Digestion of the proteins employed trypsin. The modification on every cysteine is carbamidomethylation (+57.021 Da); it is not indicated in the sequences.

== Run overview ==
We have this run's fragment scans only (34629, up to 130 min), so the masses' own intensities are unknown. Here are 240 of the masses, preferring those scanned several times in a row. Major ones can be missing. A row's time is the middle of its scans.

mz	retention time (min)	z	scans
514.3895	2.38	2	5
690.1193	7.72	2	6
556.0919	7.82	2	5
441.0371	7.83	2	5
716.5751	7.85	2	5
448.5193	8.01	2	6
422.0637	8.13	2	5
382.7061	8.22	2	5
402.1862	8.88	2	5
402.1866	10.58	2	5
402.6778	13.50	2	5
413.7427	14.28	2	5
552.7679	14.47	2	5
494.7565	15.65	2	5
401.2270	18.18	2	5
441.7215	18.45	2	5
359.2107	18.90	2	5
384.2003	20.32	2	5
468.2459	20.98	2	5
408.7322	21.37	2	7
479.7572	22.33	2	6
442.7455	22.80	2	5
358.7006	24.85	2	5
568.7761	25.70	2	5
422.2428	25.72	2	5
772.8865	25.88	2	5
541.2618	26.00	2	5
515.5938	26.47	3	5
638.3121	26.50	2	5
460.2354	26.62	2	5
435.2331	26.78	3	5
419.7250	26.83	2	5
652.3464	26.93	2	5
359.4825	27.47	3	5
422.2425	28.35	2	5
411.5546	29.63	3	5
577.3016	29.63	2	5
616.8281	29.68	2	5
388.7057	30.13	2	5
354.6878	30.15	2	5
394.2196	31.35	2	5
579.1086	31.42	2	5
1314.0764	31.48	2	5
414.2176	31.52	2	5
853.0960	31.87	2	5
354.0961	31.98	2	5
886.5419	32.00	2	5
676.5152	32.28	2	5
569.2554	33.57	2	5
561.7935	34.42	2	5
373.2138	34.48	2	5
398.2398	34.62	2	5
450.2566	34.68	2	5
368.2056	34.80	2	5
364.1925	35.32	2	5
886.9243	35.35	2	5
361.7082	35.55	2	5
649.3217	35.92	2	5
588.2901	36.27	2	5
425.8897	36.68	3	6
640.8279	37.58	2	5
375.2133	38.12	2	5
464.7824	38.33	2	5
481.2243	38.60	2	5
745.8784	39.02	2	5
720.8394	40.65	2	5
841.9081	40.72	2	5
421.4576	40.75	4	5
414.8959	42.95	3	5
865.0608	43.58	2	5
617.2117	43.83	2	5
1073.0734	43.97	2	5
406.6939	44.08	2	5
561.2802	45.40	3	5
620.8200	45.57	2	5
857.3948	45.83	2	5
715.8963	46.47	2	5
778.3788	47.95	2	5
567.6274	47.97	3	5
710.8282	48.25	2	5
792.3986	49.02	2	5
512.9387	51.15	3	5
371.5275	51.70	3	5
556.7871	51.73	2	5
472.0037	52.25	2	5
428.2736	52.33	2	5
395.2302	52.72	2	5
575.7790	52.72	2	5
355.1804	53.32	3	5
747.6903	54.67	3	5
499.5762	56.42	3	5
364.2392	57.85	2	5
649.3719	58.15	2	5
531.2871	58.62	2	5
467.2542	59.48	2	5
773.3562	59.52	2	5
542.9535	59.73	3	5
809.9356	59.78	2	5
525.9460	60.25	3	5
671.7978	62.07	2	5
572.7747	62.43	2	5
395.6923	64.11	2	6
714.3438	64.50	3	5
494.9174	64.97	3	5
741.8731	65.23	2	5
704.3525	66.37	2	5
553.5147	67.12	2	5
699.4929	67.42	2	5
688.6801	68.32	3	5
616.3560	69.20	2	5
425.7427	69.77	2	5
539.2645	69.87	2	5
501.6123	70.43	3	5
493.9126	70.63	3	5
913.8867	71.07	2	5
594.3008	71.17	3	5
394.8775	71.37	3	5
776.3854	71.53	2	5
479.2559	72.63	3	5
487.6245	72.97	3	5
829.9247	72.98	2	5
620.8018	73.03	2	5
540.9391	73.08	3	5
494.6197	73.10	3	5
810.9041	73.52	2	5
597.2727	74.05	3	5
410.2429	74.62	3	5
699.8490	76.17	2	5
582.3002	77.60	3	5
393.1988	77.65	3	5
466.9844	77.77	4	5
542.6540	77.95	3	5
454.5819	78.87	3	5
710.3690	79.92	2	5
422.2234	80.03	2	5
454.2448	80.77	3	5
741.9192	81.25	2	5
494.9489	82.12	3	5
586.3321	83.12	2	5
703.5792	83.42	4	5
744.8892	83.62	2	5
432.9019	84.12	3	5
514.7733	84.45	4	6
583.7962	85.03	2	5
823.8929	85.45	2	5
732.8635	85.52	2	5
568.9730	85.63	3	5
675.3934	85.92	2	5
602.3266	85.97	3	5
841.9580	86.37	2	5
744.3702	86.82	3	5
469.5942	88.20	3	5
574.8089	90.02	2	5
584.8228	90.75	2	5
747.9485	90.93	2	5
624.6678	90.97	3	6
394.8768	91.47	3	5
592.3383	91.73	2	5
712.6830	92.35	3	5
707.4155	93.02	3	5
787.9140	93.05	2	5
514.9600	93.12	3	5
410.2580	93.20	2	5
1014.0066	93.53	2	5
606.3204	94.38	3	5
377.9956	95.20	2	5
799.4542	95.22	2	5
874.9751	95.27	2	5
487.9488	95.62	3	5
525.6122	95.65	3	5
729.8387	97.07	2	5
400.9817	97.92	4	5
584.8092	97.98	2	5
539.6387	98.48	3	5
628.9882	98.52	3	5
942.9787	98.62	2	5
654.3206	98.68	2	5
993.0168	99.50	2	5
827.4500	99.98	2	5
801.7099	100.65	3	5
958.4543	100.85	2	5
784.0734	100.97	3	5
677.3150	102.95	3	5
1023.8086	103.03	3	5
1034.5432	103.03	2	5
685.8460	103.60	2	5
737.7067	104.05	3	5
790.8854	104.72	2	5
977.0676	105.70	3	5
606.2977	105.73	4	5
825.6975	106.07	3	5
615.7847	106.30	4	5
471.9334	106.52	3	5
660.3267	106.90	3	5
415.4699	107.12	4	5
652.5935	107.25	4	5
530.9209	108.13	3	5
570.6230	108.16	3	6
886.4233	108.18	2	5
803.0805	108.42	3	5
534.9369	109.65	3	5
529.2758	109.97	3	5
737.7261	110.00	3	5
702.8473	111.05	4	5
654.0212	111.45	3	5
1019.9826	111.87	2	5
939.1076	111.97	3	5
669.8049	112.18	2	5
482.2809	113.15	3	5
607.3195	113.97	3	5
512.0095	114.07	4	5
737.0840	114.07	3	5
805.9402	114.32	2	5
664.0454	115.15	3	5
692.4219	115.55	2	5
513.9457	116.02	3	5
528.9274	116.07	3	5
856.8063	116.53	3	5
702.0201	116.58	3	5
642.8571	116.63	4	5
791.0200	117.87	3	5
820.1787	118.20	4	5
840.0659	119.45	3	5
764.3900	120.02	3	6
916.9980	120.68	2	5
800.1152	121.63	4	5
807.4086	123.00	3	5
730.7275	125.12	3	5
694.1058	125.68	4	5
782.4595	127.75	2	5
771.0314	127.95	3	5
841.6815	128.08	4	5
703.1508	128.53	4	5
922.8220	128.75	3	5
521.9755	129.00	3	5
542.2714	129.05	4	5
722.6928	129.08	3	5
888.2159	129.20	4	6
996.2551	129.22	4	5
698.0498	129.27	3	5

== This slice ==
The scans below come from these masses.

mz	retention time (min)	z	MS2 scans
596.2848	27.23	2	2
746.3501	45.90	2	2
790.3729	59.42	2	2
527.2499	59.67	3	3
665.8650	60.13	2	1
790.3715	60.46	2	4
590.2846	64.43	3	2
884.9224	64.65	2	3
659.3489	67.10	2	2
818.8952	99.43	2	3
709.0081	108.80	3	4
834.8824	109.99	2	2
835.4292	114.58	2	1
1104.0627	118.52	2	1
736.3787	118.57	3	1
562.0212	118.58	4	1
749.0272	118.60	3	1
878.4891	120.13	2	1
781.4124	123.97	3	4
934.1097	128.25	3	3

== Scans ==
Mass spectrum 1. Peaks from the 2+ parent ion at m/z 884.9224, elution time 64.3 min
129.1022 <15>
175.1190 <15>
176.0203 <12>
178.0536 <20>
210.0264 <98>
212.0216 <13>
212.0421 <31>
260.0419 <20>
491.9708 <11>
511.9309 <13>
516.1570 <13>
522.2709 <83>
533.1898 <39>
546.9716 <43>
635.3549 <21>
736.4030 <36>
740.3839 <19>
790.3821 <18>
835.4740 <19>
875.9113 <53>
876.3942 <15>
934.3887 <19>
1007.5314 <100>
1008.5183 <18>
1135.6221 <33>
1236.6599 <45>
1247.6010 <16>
What it could be: {"SSDNETKGDVTLPSYR": "secure"}
Peak identities:
175.1190	y1
516.1570	b5-NH3
522.2709	y4
533.1898	b5
635.3549	y5
736.4030	y6
740.3839	y13++
835.4740	y7
875.9113	parent-H2O++
934.3887	b9
1007.5314	y9
1135.6221	y10
1236.6599	y11
1247.6010	b12

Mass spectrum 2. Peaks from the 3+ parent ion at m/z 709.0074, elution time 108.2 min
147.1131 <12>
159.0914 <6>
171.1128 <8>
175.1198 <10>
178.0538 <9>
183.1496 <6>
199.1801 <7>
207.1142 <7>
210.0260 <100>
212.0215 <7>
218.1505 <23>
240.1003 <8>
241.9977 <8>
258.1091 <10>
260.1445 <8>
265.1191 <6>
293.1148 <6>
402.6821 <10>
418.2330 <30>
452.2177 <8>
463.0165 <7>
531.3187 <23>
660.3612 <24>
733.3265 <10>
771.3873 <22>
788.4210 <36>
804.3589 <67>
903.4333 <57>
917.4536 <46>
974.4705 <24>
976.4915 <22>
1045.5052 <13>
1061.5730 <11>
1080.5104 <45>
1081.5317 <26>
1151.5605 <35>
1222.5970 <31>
What it could be: {"MKSEADAAVAAYEQELAEAK": "secure"}
Peak identities:
147.1131	y1
171.1128	internal AV
218.1505	y2
240.1003	internal EQ-H2O
258.1091	internal EQ
260.1445	b2
265.1191	internal YE-CO
293.1148	internal YE
402.6821	b8++
418.2330	y4
452.2177	b9++
531.3187	y5
660.3612	y6
733.3265	b7
771.3873	y7-NH3
788.4210	y7
804.3589	b8
903.4333	b9
917.4536	y8
974.4705	b10
1045.5052	b11
1080.5104	y9
1151.5605	y10
1222.5970	y11

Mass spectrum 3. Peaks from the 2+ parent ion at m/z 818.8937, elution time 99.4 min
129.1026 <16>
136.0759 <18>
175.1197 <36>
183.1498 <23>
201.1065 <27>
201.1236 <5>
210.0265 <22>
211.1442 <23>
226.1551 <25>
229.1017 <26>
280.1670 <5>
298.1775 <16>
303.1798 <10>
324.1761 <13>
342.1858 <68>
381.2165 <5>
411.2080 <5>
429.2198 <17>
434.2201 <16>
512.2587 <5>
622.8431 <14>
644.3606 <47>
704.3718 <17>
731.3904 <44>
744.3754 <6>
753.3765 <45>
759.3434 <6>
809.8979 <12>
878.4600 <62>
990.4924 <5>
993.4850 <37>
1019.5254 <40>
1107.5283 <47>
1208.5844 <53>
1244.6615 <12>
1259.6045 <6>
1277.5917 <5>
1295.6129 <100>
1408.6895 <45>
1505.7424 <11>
What it could be: {"MPLSTNDFSPIMQR": "secure"}
Peak identities:
175.1197	y1
183.1498	internal PL-CO
201.1065	a2
201.1236	internal LS
211.1442	internal PL
229.1017	b2
280.1670	internal PLS-H2O
298.1775	internal PLS
303.1798	y2
324.1761	b3-H2O
342.1858	b3
411.2080	b4-H2O
429.2198	b4
434.2201	y3
512.2587	b5-H2O
644.3606	y5
731.3904	y6
744.3754	y13-H2O++
753.3765	y13++
759.3434	b7
809.8979	parent-H2O++
878.4600	y7
993.4850	y8
1107.5283	y9
1208.5844	y10
1277.5917	y11-H2O
1295.6129	y11
1408.6895	y12
1505.7424	y13

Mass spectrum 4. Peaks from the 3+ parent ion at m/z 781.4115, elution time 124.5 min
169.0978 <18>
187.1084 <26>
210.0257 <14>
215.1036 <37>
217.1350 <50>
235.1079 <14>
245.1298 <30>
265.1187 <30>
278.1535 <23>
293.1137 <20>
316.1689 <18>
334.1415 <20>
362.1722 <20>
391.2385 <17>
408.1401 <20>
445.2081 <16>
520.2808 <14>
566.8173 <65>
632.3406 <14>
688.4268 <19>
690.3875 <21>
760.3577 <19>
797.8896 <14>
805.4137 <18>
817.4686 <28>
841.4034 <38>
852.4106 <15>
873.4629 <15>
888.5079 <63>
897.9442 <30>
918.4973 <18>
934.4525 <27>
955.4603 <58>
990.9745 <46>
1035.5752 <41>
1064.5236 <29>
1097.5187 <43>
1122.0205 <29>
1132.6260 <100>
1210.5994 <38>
What it could be: {"YEDLGKVEYLPFAESVELIK": "secure"}
Peak identities:
169.0978	internal SV-H2O
187.1084	internal SV
217.1350	internal PF-CO
245.1298	internal PF
265.1187	a2
293.1137	b2
316.1689	internal PFA
408.1401	b3
445.2081	internal PFAE
520.2808	internal KVEY
566.8173	y10++
688.4268	y6
805.4137	b7
817.4686	y7
888.5079	y8
934.4525	b8
1035.5752	y9
1097.5187	b9
1132.6260	y10
1210.5994	b10

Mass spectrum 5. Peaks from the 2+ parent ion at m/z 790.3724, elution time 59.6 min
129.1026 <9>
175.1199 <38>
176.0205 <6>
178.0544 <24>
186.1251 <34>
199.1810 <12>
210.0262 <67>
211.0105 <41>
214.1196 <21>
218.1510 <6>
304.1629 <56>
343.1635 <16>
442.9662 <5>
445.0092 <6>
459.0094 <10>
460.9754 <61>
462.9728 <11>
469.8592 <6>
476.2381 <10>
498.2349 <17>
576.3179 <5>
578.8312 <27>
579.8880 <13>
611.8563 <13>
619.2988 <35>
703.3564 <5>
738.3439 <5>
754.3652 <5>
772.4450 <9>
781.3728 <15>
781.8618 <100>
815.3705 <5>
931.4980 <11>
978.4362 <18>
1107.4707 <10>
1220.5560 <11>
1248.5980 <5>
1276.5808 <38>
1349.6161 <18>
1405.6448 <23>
What it could be: {"NVELEYERNEER": "secure"}
Peak identities:
175.1199	y1
186.1251	a2
214.1196	b2
304.1629	y2
343.1635	b3
498.2349	y7++
619.2988	y9++
703.3564	y5
781.3728	parent-H2O++
781.8618	parent-NH3++
815.3705	y6-NH3
978.4362	y7-NH3
1107.4707	y8-NH3
1220.5560	y9-NH3
1248.5980	a10
1276.5808	b10
1349.6161	y10-NH3
1405.6448	b11

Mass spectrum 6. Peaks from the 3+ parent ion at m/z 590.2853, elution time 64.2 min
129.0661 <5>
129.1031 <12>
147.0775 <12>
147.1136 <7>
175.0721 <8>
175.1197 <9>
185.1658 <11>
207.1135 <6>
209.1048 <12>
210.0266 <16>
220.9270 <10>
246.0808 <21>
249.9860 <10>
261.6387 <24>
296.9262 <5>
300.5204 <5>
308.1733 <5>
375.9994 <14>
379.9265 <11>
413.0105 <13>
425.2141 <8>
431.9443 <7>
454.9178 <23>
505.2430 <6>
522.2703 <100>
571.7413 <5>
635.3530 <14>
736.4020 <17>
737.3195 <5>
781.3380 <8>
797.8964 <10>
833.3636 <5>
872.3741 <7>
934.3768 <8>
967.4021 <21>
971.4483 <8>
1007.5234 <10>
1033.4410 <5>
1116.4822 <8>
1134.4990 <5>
The same neutral mass as scan 1, at another charge and at about the same time. The peaks in common include that scan's b9, y1, y4, y5, y6 and y9.
What it could be: {"SSDNETKGDVTLPSYR": "secure"}
Peak identities:
147.0775	a2
175.0721	b2
175.1197	y1
261.6387	y4++
425.2141	y3
505.2430	y4-NH3
522.2703	y4
635.3530	y5
736.4020	y6
797.8964	y14++
934.3768	b9
1007.5234	y9
1033.4410	b10
1116.4822	b11-H2O
1134.4990	b11

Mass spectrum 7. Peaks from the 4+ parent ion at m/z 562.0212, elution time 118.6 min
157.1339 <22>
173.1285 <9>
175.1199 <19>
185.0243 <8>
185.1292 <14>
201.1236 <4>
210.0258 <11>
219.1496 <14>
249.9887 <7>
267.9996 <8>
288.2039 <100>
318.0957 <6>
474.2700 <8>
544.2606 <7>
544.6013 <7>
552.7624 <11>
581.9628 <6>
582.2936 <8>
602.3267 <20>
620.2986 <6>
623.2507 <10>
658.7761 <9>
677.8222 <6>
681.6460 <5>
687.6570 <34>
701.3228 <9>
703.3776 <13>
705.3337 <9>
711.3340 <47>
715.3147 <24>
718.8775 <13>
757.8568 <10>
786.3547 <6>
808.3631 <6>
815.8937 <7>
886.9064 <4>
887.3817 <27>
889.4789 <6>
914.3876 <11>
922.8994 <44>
What it could be: {"IASDDIYLEGISNITQADIR, carrying a calcium ion in place of two protons (+37.947 Da) at an undetermined site": "uncertain"}
Peak identities:
157.1339	a2
175.1199	y1
185.1292	b2
288.2039	y2
318.0957	internal SDD
474.2700	y4
602.3267	y5
677.8222	y12++
703.3776	y6
815.8937	y14++

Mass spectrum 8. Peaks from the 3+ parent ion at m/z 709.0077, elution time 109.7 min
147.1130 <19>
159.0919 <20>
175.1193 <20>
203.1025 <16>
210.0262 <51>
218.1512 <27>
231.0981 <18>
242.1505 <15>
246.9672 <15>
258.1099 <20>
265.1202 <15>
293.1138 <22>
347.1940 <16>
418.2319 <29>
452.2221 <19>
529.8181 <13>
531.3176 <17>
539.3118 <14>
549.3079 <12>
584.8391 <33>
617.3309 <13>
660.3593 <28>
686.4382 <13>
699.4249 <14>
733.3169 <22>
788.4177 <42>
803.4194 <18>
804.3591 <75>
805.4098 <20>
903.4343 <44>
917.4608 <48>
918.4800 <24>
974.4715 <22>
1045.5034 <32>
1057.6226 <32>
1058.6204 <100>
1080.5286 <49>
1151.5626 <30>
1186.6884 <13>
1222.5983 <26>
The same precursor as scan 2. The peaks in common include that scan's y4, y5, y6, y7, y8, y9, y10 and y11.
What it could be: {"MKSEADAAVAAYEQELAEAK": "secure"}
Peak identities:
147.1130	y1
218.1512	y2
242.1505	internal AAV
258.1099	internal EQ
265.1202	internal YE-CO
293.1138	internal YE
347.1940	y3
418.2319	y4
452.2221	b9++
531.3176	y5
660.3593	y6
733.3169	b7
788.4177	y7
804.3591	b8
903.4343	b9
917.4608	y8
974.4715	b10
1045.5034	b11
1080.5286	y9
1151.5626	y10
1222.5983	y11

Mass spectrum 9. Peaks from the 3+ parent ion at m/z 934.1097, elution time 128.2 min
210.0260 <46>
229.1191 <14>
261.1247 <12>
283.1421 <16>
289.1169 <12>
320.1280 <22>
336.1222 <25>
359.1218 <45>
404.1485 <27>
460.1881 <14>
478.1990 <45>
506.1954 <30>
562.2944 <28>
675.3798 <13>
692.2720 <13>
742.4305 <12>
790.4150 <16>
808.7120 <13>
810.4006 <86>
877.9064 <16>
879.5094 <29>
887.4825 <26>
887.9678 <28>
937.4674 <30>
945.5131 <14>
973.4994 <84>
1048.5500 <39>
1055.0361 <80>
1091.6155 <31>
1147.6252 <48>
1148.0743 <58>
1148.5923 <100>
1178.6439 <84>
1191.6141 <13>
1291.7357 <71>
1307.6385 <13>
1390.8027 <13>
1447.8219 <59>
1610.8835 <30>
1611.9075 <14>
What it could be: {"DADGFWYGDYYGVLSFEVNKDLVK": "secure"}
Peak identities:
229.1191	internal EV
320.1280	internal DGF
336.1222	internal YGD
359.1218	b4
478.1990	a5
506.1954	b5
692.2720	b6
887.4825	y15++
973.4994	y17++
1055.0361	y18++
1091.6155	y9
1148.0743	y19++
1178.6439	y10
1291.7357	y11
1307.6385	y22++
1390.8027	y12
1447.8219	y13
1610.8835	y14

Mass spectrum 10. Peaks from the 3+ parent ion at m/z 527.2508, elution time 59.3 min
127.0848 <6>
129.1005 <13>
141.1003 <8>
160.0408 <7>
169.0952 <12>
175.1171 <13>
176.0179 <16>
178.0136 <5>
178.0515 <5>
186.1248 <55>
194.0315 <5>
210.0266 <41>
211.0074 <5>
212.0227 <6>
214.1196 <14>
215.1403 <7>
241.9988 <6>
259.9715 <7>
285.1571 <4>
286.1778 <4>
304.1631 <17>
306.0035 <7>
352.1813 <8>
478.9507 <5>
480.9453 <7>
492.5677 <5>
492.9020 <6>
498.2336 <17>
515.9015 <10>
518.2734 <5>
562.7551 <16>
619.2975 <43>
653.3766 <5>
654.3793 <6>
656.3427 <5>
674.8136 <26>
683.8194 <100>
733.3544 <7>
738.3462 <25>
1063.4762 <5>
The same neutral mass as scan 5, in a different charge state and at about the same time. The peaks in common include scan 5's b2, y1, y2, y7++ and y9++.
What it could be: {"NVELEYERNEER": "secure"}
Peak identities:
175.1171	y1
186.1248	a2
214.1196	b2
304.1631	y2
352.1813	y5++
498.2336	y7++
562.7551	y8++
619.2975	y9++
674.8136	y10-H2O++
683.8194	y10++
733.3544	y11++

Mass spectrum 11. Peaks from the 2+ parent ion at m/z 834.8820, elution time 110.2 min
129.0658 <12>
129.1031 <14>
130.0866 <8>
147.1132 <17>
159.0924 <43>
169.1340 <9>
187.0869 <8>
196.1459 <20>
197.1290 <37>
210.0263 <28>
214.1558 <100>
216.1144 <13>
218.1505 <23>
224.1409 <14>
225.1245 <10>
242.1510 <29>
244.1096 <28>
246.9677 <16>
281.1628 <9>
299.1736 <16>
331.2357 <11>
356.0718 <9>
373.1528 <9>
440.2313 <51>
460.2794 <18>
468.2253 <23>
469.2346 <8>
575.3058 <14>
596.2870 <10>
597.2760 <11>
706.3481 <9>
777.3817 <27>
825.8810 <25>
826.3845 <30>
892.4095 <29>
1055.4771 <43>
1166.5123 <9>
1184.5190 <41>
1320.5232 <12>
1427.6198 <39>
What it could be: {"QIGWEYDAMDEIAK": "secure"}
Peak identities:
129.1031	y1-H2O
130.0866	y1-NH3
147.1132	y1
159.0924	imm. W
214.1558	a2
216.1144	internal GW-CO
218.1505	y2
224.1409	b2-H2O
225.1245	b2-NH3
242.1510	b2
244.1096	internal GW
281.1628	b3-H2O
299.1736	b3
331.2357	y3
373.1528	internal GWE
460.2794	y4
468.2253	b4-NH3
575.3058	y5
596.2870	b5-H2O
706.3481	y6
777.3817	y7
825.8810	parent-H2O++
826.3845	parent-H2O++ isotope
892.4095	y8
1055.4771	y9
1166.5123	y10-H2O
1184.5190	y10
1320.5232	b11-H2O
1427.6198	y12

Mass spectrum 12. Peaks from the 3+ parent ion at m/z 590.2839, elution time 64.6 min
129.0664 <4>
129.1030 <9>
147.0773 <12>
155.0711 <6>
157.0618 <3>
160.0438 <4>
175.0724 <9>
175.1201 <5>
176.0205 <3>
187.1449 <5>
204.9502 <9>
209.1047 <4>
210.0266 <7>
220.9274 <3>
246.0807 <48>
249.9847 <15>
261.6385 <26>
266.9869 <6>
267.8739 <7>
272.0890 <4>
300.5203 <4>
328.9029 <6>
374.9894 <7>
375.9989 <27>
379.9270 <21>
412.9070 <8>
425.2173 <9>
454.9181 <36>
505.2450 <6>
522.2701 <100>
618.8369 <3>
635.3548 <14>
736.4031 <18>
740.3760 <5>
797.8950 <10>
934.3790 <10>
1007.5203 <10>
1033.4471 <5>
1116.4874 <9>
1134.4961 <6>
The same neutral mass as scan 1, in a different charge state and at about the same time. Shared peaks include scan 1's b9, y1, y4, y5, y6, y9 and y13++.
What it could be: {"SSDNETKGDVTLPSYR": "secure"}
Peak identities:
147.0773	a2
157.0618	b2-H2O
175.0724	b2
175.1201	y1
261.6385	y4++
272.0890	b3-H2O
425.2173	y3
505.2450	y4-NH3
522.2701	y4
618.8369	y11++
635.3548	y5
736.4031	y6
740.3760	y13++
797.8950	y14++
934.3790	b9
1007.5203	y9
1033.4471	b10
1116.4874	b11-H2O
1134.4961	b11

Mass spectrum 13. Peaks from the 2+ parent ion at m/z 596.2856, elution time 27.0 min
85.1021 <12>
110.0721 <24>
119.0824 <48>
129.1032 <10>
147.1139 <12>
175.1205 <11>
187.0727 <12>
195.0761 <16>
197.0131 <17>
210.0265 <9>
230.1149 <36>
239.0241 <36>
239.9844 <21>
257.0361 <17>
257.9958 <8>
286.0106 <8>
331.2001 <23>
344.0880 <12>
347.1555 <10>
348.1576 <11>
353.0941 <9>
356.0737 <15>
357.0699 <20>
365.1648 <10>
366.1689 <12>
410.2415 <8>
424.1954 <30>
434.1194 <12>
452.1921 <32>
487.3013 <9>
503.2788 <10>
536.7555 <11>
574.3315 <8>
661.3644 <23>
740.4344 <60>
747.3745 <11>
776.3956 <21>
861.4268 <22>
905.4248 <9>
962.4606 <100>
What it could be: {"TQGEDSSAQLR": "secure"}
Peak identities:
175.1205	y1
230.1149	b2
487.3013	y4
536.7555	y10-H2O++
574.3315	y5
661.3644	y6
776.3956	y7
905.4248	y8
962.4606	y9
Probably co-isolated: DAAGHPVVNPSK, charge 2, m/z 596.31; its peaks: y1 147.1139, b2 187.0727, y3 331.2001, b5 452.1921, y7 740.4344, b9 861.4268

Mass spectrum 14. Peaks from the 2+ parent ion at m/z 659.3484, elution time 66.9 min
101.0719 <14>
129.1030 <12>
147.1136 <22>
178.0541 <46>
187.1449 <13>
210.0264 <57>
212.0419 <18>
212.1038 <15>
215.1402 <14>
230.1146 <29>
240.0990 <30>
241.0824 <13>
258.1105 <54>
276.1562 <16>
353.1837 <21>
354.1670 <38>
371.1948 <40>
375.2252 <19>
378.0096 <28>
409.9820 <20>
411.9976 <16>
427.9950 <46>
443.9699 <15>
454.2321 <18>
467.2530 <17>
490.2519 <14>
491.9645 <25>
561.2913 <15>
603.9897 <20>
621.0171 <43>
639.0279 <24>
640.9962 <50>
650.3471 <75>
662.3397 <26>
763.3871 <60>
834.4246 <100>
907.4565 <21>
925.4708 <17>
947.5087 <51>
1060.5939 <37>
What it could be: {"QELLATTADVEK": "secure"}
Peak identities:
101.0719	a1
129.1030	y1-H2O
147.1136	y1
230.1146	a2
240.0990	b2-H2O
241.0824	b2-NH3
258.1105	b2
276.1562	y2
353.1837	b3-H2O
354.1670	b3-NH3
371.1948	b3
375.2252	y3
467.2530	b4-NH3
490.2519	y4
561.2913	y5
650.3471	parent-H2O++
662.3397	y6
763.3871	y7
834.4246	y8
925.4708	b9-H2O
947.5087	y9
1060.5939	y10

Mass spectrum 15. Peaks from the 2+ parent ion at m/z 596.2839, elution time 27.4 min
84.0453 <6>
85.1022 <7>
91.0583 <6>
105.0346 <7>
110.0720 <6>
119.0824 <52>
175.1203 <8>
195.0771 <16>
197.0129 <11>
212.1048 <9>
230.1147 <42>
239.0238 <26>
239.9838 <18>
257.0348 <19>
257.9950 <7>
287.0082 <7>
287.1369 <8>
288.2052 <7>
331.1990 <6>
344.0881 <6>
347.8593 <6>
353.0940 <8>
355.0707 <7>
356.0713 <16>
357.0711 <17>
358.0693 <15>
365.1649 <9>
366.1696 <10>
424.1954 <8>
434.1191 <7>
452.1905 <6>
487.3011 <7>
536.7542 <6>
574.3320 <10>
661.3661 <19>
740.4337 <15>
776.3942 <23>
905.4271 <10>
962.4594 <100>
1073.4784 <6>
Same precursor as scan 13 and at about the same time. The peaks in common include that scan's b2, y1, y4, y5, y6, y7 and y9.
What it could be: {"TQGEDSSAQLR": "secure"}
Peak identities:
84.0453	imm. E-H2O
175.1203	y1
212.1048	b2-H2O
230.1147	b2
287.1369	b3
288.2052	y2
487.3011	y4
536.7542	y10-H2O++
574.3320	y5
661.3661	y6
776.3942	y7
962.4594	y9

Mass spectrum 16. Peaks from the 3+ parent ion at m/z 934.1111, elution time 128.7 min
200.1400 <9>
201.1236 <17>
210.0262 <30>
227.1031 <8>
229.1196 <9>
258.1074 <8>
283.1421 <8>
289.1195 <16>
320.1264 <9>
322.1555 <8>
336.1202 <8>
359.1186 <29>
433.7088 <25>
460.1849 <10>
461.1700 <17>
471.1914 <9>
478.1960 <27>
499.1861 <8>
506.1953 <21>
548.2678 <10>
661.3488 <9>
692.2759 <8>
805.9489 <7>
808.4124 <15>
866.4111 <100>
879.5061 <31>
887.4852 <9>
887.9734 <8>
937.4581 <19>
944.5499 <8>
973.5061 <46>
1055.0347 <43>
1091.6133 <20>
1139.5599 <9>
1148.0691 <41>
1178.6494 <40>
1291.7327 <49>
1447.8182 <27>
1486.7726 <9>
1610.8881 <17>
The same precursor as scan 9 and at about the same time. Recurring here: scan 9's y10, y11, y13, y14, y15++, y17++, y18++ and y19++.
What it could be: {"DADGFWYGDYYGVLSFEVNKDLVK": "probable"}
Peak identities:
201.1236	internal LS
229.1196	internal EV
320.1264	internal DGF
336.1202	internal YGD
359.1186	b4
478.1960	a5
499.1861	internal YGDY
506.1953	b5
692.2759	b6
805.9489	y14++
887.4852	y15++
944.5499	y8
973.5061	y17++
1055.0347	y18++
1091.6133	y9
1139.5599	y19-NH3++
1148.0691	y19++
1178.6494	y10
1291.7327	y11
1447.8182	y13
1610.8881	y14

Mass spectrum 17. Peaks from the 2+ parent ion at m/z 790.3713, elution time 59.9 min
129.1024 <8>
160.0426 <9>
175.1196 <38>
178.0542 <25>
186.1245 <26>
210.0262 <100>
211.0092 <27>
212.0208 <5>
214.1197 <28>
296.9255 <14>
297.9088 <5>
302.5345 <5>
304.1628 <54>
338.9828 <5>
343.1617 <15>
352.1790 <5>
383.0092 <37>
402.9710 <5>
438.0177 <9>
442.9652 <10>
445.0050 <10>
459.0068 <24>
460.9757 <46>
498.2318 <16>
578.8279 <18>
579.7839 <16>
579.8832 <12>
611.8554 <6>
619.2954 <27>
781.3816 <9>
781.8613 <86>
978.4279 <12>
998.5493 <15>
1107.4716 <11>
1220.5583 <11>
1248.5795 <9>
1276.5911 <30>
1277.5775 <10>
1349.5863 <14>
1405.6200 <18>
The same precursor as scan 5 and at about the same time. Shared peaks include that scan's b2, b3, b10, b11, y1, y2, y7++ and y9++.
What it could be: {"NVELEYERNEER": "probable"}
Peak identities:
175.1196	y1
186.1245	a2
214.1197	b2
304.1628	y2
343.1617	b3
498.2318	y7++
619.2954	y9++
781.8613	parent-NH3++
978.4279	y7-NH3
1107.4716	y8-NH3
1220.5583	y9-NH3
1276.5911	b10
1405.6200	b11

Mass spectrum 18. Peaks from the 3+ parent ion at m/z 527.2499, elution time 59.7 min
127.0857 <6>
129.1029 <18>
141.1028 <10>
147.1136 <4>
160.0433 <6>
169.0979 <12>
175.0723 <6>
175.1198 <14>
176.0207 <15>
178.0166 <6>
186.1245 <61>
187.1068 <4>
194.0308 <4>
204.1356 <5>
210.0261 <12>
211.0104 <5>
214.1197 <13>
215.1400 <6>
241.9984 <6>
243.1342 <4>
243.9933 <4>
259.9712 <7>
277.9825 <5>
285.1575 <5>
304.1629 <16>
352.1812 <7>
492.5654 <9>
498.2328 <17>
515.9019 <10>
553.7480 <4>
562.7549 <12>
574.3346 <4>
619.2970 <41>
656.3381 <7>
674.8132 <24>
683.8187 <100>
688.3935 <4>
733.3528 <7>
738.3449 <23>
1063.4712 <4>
The same neutral mass as scan 17, at another charge and at about the same time. Recurring here: scan 17's b2, y1, y2, y7++ and y9++.
What it could be: {"NVELEYERNEER": "secure"}
Peak identities:
175.1198	y1
186.1245	a2
214.1197	b2
215.1400	internal EL-CO
243.1342	internal EL
304.1629	y2
352.1812	y5++
498.2328	y7++
553.7480	y8-H2O++
562.7549	y8++
619.2970	y9++
674.8132	y10-H2O++
683.8187	y10++
733.3528	y11++

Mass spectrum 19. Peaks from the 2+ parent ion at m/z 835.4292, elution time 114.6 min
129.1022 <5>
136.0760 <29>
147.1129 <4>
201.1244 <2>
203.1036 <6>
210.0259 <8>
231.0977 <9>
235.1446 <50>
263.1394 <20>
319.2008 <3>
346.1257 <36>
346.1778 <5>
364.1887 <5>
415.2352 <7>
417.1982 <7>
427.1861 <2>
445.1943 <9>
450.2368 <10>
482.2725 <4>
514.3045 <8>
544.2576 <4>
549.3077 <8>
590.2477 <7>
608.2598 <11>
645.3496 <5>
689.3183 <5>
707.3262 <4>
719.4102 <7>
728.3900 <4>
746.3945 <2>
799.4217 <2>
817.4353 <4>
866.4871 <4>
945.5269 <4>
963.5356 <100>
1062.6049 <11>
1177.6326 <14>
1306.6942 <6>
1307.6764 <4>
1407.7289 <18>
What it could be: {"YVTEDVPFGLVMTAK": "secure"}
Peak identities:
129.1022	y1-H2O
136.0760	imm. Y
147.1129	y1
201.1244	y2-NH3
203.1036	internal TE-CO
231.0977	internal TE
235.1446	a2
263.1394	b2
319.2008	y3
346.1257	internal TED
346.1778	b3-H2O
364.1887	b3
415.2352	internal PFGL
445.1943	internal VTED
450.2368	y4
482.2725	y9++
514.3045	internal PFGLV
549.3077	y5
590.2477	b5-H2O
608.2598	b5
645.3496	internal PFGLVM
689.3183	b6-H2O
707.3262	b6
719.4102	y7
866.4871	y8
945.5269	y9-H2O
963.5356	y9
1062.6049	y10
1177.6326	y11
1306.6942	y12
1407.7289	y13

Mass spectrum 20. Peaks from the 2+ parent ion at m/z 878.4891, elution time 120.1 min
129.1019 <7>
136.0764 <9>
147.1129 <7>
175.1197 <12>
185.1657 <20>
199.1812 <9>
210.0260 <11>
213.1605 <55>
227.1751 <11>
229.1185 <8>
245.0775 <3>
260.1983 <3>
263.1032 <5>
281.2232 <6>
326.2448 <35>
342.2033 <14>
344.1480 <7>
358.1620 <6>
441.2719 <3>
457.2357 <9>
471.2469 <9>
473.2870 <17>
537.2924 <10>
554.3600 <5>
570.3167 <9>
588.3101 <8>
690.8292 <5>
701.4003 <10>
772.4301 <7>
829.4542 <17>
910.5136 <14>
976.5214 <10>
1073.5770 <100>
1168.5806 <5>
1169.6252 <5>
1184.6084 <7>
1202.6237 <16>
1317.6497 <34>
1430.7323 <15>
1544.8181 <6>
What it could be: {"VLLLDEPFGALDAQVR": "secure"}
Peak identities:
175.1197	y1
185.1657	a2
199.1812	internal LL-CO
213.1605	b2
227.1751	internal LL
229.1185	internal LD
245.0775	internal DE
326.2448	b3
342.2033	internal LLD
358.1620	internal LDE
471.2469	internal LLDE
473.2870	y4
537.2924	y10++
554.3600	b5
588.3101	y5
701.4003	y6
772.4301	y7
829.4542	y8
976.5214	y9
1073.5770	y10
1184.6084	y11-H2O
1202.6237	y11
1317.6497	y12
1430.7323	y13

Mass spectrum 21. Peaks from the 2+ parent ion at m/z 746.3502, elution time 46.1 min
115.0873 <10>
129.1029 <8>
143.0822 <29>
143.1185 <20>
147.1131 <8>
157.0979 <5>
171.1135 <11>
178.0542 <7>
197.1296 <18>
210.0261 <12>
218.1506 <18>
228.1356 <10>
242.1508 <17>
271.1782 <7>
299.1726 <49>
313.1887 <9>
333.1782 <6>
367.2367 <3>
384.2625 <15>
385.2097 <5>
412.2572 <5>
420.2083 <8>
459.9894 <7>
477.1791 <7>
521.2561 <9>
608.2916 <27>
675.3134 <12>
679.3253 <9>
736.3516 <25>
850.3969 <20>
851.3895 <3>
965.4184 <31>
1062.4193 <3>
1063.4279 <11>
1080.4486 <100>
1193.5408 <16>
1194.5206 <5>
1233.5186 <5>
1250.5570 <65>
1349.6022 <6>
What it could be: no confident match

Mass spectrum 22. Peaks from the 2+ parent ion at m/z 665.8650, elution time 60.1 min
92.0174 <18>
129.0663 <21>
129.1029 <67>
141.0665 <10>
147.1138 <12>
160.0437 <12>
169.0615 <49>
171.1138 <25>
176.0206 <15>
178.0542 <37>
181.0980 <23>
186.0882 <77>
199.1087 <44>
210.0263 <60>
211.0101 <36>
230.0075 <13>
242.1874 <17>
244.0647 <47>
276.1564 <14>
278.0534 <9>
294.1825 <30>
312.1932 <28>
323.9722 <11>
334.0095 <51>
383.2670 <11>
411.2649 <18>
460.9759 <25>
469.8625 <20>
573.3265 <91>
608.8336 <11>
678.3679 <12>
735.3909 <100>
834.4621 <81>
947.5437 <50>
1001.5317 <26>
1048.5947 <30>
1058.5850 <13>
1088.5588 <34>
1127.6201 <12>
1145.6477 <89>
What it could be: {"GQPTLVGTTSIEK": "secure"}
Peak identities:
129.1029	y1-H2O
147.1138	y1
169.0615	b2-NH3
171.1138	internal PT-CO
181.0980	internal PT-H2O
186.0882	b2
199.1087	internal PT
276.1564	y2
294.1825	internal PTL-H2O
312.1932	internal PTL
411.2649	internal PTLV
573.3265	y11++
678.3679	y6
735.3909	y7
834.4621	y8
947.5437	y9
1048.5947	y10
1145.6477	y11

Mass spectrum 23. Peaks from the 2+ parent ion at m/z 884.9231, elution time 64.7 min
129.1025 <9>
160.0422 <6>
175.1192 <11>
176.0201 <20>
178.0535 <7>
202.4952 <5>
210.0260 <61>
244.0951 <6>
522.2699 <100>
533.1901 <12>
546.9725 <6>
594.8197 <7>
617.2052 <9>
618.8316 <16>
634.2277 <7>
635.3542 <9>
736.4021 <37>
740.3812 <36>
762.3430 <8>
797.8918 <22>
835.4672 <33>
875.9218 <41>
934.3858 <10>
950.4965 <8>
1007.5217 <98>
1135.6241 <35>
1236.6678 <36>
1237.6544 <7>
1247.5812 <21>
The same precursor as scan 1 and at about the same time. Shared peaks include that scan's y4, y5, y6, y7, y9, y10, y11 and y13++.
What it could be: {"SSDNETKGDVTLPSYR": "secure"}
Peak identities:
175.1192	y1
244.0951	internal NE
522.2699	y4
533.1901	b5
617.2052	b6-NH3
618.8316	y11++
634.2277	b6
635.3542	y5
736.4021	y6
740.3812	y13++
797.8918	y14++
835.4672	y7
875.9218	parent-H2O++
934.3858	b9
950.4965	y8
1007.5217	y9
1135.6241	y10
1236.6678	y11
1247.5812	b12

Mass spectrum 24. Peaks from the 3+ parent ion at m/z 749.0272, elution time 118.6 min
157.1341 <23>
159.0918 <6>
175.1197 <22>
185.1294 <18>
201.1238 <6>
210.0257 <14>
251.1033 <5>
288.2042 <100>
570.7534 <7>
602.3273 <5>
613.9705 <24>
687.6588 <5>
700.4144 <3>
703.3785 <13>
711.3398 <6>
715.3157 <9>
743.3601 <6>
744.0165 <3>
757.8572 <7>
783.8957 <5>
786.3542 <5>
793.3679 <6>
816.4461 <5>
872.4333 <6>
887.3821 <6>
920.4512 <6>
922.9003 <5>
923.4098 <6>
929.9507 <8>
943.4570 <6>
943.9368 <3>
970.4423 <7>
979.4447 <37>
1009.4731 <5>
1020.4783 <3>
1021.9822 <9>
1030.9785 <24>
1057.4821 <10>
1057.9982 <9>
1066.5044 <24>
What it could be: {"IASDDIYLEGISNITQADIR with a calcium ion in place of two protons (+37.947 Da) (unlocalised)": "uncertain"}
Peak identities:
157.1341	a2
175.1197	y1
185.1294	b2
201.1238	internal IS
288.2042	y2
602.3273	y5
687.6588	y18+++
703.3785	y6
711.3398	y19+++
743.3601	parent-NH3+++
872.4333	y15++
929.9507	y16++
1021.9822	y18-H2O++
1030.9785	y18++
1057.4821	y19-H2O++
1066.5044	y19++

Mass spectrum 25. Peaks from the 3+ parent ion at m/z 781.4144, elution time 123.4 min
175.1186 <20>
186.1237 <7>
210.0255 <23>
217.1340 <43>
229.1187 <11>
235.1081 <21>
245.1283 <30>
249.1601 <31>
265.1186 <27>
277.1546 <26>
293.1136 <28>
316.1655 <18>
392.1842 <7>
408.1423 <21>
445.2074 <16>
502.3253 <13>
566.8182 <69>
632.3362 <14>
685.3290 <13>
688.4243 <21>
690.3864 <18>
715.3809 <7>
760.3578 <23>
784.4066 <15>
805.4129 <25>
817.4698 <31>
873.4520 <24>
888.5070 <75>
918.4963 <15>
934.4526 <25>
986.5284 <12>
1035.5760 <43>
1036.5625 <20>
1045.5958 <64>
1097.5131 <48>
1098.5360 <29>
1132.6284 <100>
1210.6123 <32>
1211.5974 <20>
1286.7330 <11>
The same precursor as scan 4. The peaks in common include that scan's b9, b10, y6, y7, y8, y9, y10 and y10++.
What it could be: {"YEDLGKVEYLPFAESVELIK": "secure"}
Peak identities:
186.1237	internal GK
217.1340	internal PF-CO
229.1187	internal DL
245.1283	internal PF
249.1601	internal YL-CO
265.1186	a2
277.1546	internal YL
293.1136	b2
316.1655	internal PFA
392.1842	internal VEY
408.1423	b3
445.2074	internal PFAE
502.3253	y4
566.8182	y10++
688.4243	y6
805.4129	b7
817.4698	y7
888.5070	y8
934.4526	b8
1035.5760	y9
1097.5131	b9
1132.6284	y10
1210.6123	b10

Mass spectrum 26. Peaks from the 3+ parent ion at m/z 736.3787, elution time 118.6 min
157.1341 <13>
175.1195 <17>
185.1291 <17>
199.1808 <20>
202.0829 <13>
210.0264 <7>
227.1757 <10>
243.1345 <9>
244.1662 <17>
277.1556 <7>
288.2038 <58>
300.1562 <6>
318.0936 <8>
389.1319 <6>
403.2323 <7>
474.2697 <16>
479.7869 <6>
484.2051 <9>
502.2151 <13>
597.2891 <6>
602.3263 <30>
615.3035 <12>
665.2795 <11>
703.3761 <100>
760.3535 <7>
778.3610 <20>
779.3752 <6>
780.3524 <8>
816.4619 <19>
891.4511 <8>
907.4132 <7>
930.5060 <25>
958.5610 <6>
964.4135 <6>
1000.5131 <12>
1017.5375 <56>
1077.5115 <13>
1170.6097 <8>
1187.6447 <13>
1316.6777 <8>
What it could be: {"IASDDIYLEGISNITQADIR": "secure"}
Peak identities:
157.1341	a2
175.1195	y1
185.1291	b2
202.0829	internal SN
243.1345	internal LE
244.1662	a3
277.1556	internal IY
288.2038	y2
300.1562	internal LEG
318.0936	internal SDD
389.1319	internal ASDD
403.2323	y3
474.2697	y4
484.2051	b5-H2O
502.2151	b5
597.2891	b6-H2O
602.3263	y5
615.3035	b6
703.3761	y6
760.3535	b7-H2O
778.3610	b7
816.4619	y7
891.4511	b8
930.5060	y8
1000.5131	y9-NH3
1017.5375	y9
1077.5115	b10
1170.6097	y11-NH3
1187.6447	y11
1316.6777	y12

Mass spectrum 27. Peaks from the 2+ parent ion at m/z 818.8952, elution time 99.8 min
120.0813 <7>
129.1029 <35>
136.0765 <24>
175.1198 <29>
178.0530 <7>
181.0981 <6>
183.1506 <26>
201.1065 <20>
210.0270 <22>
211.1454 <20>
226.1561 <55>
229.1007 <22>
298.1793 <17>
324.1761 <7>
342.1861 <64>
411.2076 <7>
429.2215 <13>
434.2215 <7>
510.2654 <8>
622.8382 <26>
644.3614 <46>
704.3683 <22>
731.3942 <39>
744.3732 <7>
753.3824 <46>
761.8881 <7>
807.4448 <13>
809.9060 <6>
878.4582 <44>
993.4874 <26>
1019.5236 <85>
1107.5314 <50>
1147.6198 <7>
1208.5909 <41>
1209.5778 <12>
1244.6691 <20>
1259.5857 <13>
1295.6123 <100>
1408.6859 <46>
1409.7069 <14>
Same precursor as scan 3 and at about the same time. Shared peaks include that scan's y6, y7, y8, y9, y10, y11, y12 and y13++.
What it could be: {"MPLSTNDFSPIMQR": "secure"}
Peak identities:
120.0813	imm. F
175.1198	y1
183.1506	internal PL-CO
201.1065	a2
211.1454	internal PL
229.1007	b2
298.1793	internal PLS
324.1761	b3-H2O
342.1861	b3
411.2076	b4-H2O
429.2215	b4
434.2215	y3
644.3614	y5
731.3942	y6
744.3732	y13-H2O++
753.3824	y13++
809.9060	parent-H2O++
878.4582	y7
993.4874	y8
1107.5314	y9
1208.5909	y10
1295.6123	y11
1408.6859	y12

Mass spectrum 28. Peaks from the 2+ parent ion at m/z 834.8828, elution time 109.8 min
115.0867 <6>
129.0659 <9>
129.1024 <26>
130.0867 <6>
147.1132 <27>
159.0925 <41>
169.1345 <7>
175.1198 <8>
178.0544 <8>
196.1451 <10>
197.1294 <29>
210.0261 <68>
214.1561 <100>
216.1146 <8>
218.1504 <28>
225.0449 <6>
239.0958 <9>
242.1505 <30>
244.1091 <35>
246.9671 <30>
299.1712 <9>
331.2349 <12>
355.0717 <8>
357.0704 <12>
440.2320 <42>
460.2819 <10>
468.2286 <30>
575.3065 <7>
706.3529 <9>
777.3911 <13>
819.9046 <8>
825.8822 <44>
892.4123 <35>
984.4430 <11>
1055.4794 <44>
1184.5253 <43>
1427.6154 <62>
Same precursor as scan 11 and at about the same time. Shared peaks include that scan's y4, y5, y6, y7, y8, y9, y10 and y12.
What it could be: {"QIGWEYDAMDEIAK": "secure"}
Peak identities:
129.1024	y1-H2O
130.0867	y1-NH3
147.1132	y1
159.0925	imm. W
214.1561	a2
216.1146	internal GW-CO
218.1504	y2
242.1505	b2
244.1091	internal GW
299.1712	b3
331.2349	y3
460.2819	y4
468.2286	b4-NH3
575.3065	y5
706.3529	y6
777.3911	y7
825.8822	parent-H2O++
892.4123	y8
1055.4794	y9
1184.5253	y10
1427.6154	y12

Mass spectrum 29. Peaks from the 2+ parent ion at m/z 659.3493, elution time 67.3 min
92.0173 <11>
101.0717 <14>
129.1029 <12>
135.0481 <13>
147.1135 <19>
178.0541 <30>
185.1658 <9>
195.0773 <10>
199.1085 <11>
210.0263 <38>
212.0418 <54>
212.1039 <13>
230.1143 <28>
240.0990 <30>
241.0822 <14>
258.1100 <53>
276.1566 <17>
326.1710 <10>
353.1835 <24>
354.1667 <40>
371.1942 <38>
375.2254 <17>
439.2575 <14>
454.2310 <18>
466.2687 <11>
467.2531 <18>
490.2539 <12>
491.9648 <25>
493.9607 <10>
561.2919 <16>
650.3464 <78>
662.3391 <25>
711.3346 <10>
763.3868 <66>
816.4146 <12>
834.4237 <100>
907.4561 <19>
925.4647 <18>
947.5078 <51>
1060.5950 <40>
The same precursor as scan 14 and at about the same time. The peaks in common include that scan's y3, y4, y5, y6, y7, y8, y9 and y10.
What it could be: {"QELLATTADVEK": "secure"}
Peak identities:
101.0717	a1
129.1029	y1-H2O
147.1135	y1
230.1143	a2
240.0990	b2-H2O
241.0822	b2-NH3
258.1100	b2
276.1566	y2
353.1835	b3-H2O
354.1667	b3-NH3
371.1942	b3
375.2254	y3
466.2687	b4-H2O
467.2531	b4-NH3
490.2539	y4
561.2919	y5
650.3464	parent-H2O++
662.3391	y6
763.3868	y7
816.4146	y8-H2O
834.4237	y8
925.4647	b9-H2O
947.5078	y9
1060.5950	y10

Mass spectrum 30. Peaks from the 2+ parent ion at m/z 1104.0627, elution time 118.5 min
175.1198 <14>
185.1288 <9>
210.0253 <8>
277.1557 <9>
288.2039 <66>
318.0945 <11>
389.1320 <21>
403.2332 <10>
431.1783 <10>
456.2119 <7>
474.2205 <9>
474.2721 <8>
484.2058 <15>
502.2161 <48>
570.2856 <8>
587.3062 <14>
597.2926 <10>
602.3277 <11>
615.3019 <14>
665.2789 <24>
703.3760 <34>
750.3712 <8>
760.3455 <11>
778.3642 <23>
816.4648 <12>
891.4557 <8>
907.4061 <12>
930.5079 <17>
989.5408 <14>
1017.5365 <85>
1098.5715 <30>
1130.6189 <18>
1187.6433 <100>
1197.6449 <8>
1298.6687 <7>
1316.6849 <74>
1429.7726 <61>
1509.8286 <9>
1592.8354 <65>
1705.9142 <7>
The same neutral mass as scan 26, in a different charge state and at about the same time. Recurring here: that scan's y4, y5, y6, y7, y8, y9, y11 and y12.
What it could be: {"IASDDIYLEGISNITQADIR": "secure"}
Peak identities:
175.1198	y1
185.1288	b2
277.1557	internal IY
288.2039	y2
318.0945	internal SDD
389.1320	internal ASDD
403.2332	y3
431.1783	internal SDDI
474.2205	a5
474.2721	y4
484.2058	b5-H2O
502.2161	b5
587.3062	a6
597.2926	b6-H2O
602.3277	y5
615.3019	b6
703.3760	y6
750.3712	a7
778.3642	b7
816.4648	y7
891.4557	b8
930.5079	y8
1017.5365	y9
1130.6189	y10
1187.6433	y11
1298.6687	y12-H2O
1316.6849	y12
1429.7726	y13
1592.8354	y14
1705.9142	y15

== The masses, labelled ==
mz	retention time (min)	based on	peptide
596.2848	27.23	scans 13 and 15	TQGEDSSAQLR
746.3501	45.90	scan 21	unlabelled
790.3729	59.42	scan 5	NVELEYERNEER
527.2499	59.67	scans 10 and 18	NVELEYERNEER
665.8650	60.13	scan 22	GQPTLVGTTSIEK
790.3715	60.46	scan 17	NVELEYERNEER
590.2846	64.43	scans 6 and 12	SSDNETKGDVTLPSYR
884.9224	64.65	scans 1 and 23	SSDNETKGDVTLPSYR
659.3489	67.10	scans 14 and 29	QELLATTADVEK
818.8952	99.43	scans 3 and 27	MPLSTNDFSPIMQR
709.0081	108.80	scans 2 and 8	MKSEADAAVAAYEQELAEAK
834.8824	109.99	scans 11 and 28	QIGWEYDAMDEIAK
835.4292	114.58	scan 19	YVTEDVPFGLVMTAK
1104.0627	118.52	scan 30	IASDDIYLEGISNITQADIR
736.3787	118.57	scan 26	IASDDIYLEGISNITQADIR
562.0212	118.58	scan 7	IASDDIYLEGISNITQADIR + a calcium ion in place of two protons (+37.947 Da) (site open) (only a guess)
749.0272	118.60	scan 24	IASDDIYLEGISNITQADIR plus a calcium ion in place of two protons (+37.947 Da), site not determined (only a guess)
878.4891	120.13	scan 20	VLLLDEPFGALDAQVR
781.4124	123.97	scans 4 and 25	YEDLGKVEYLPFAESVELIK
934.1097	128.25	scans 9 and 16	DADGFWYGDYYGVLSFEVNKDLVK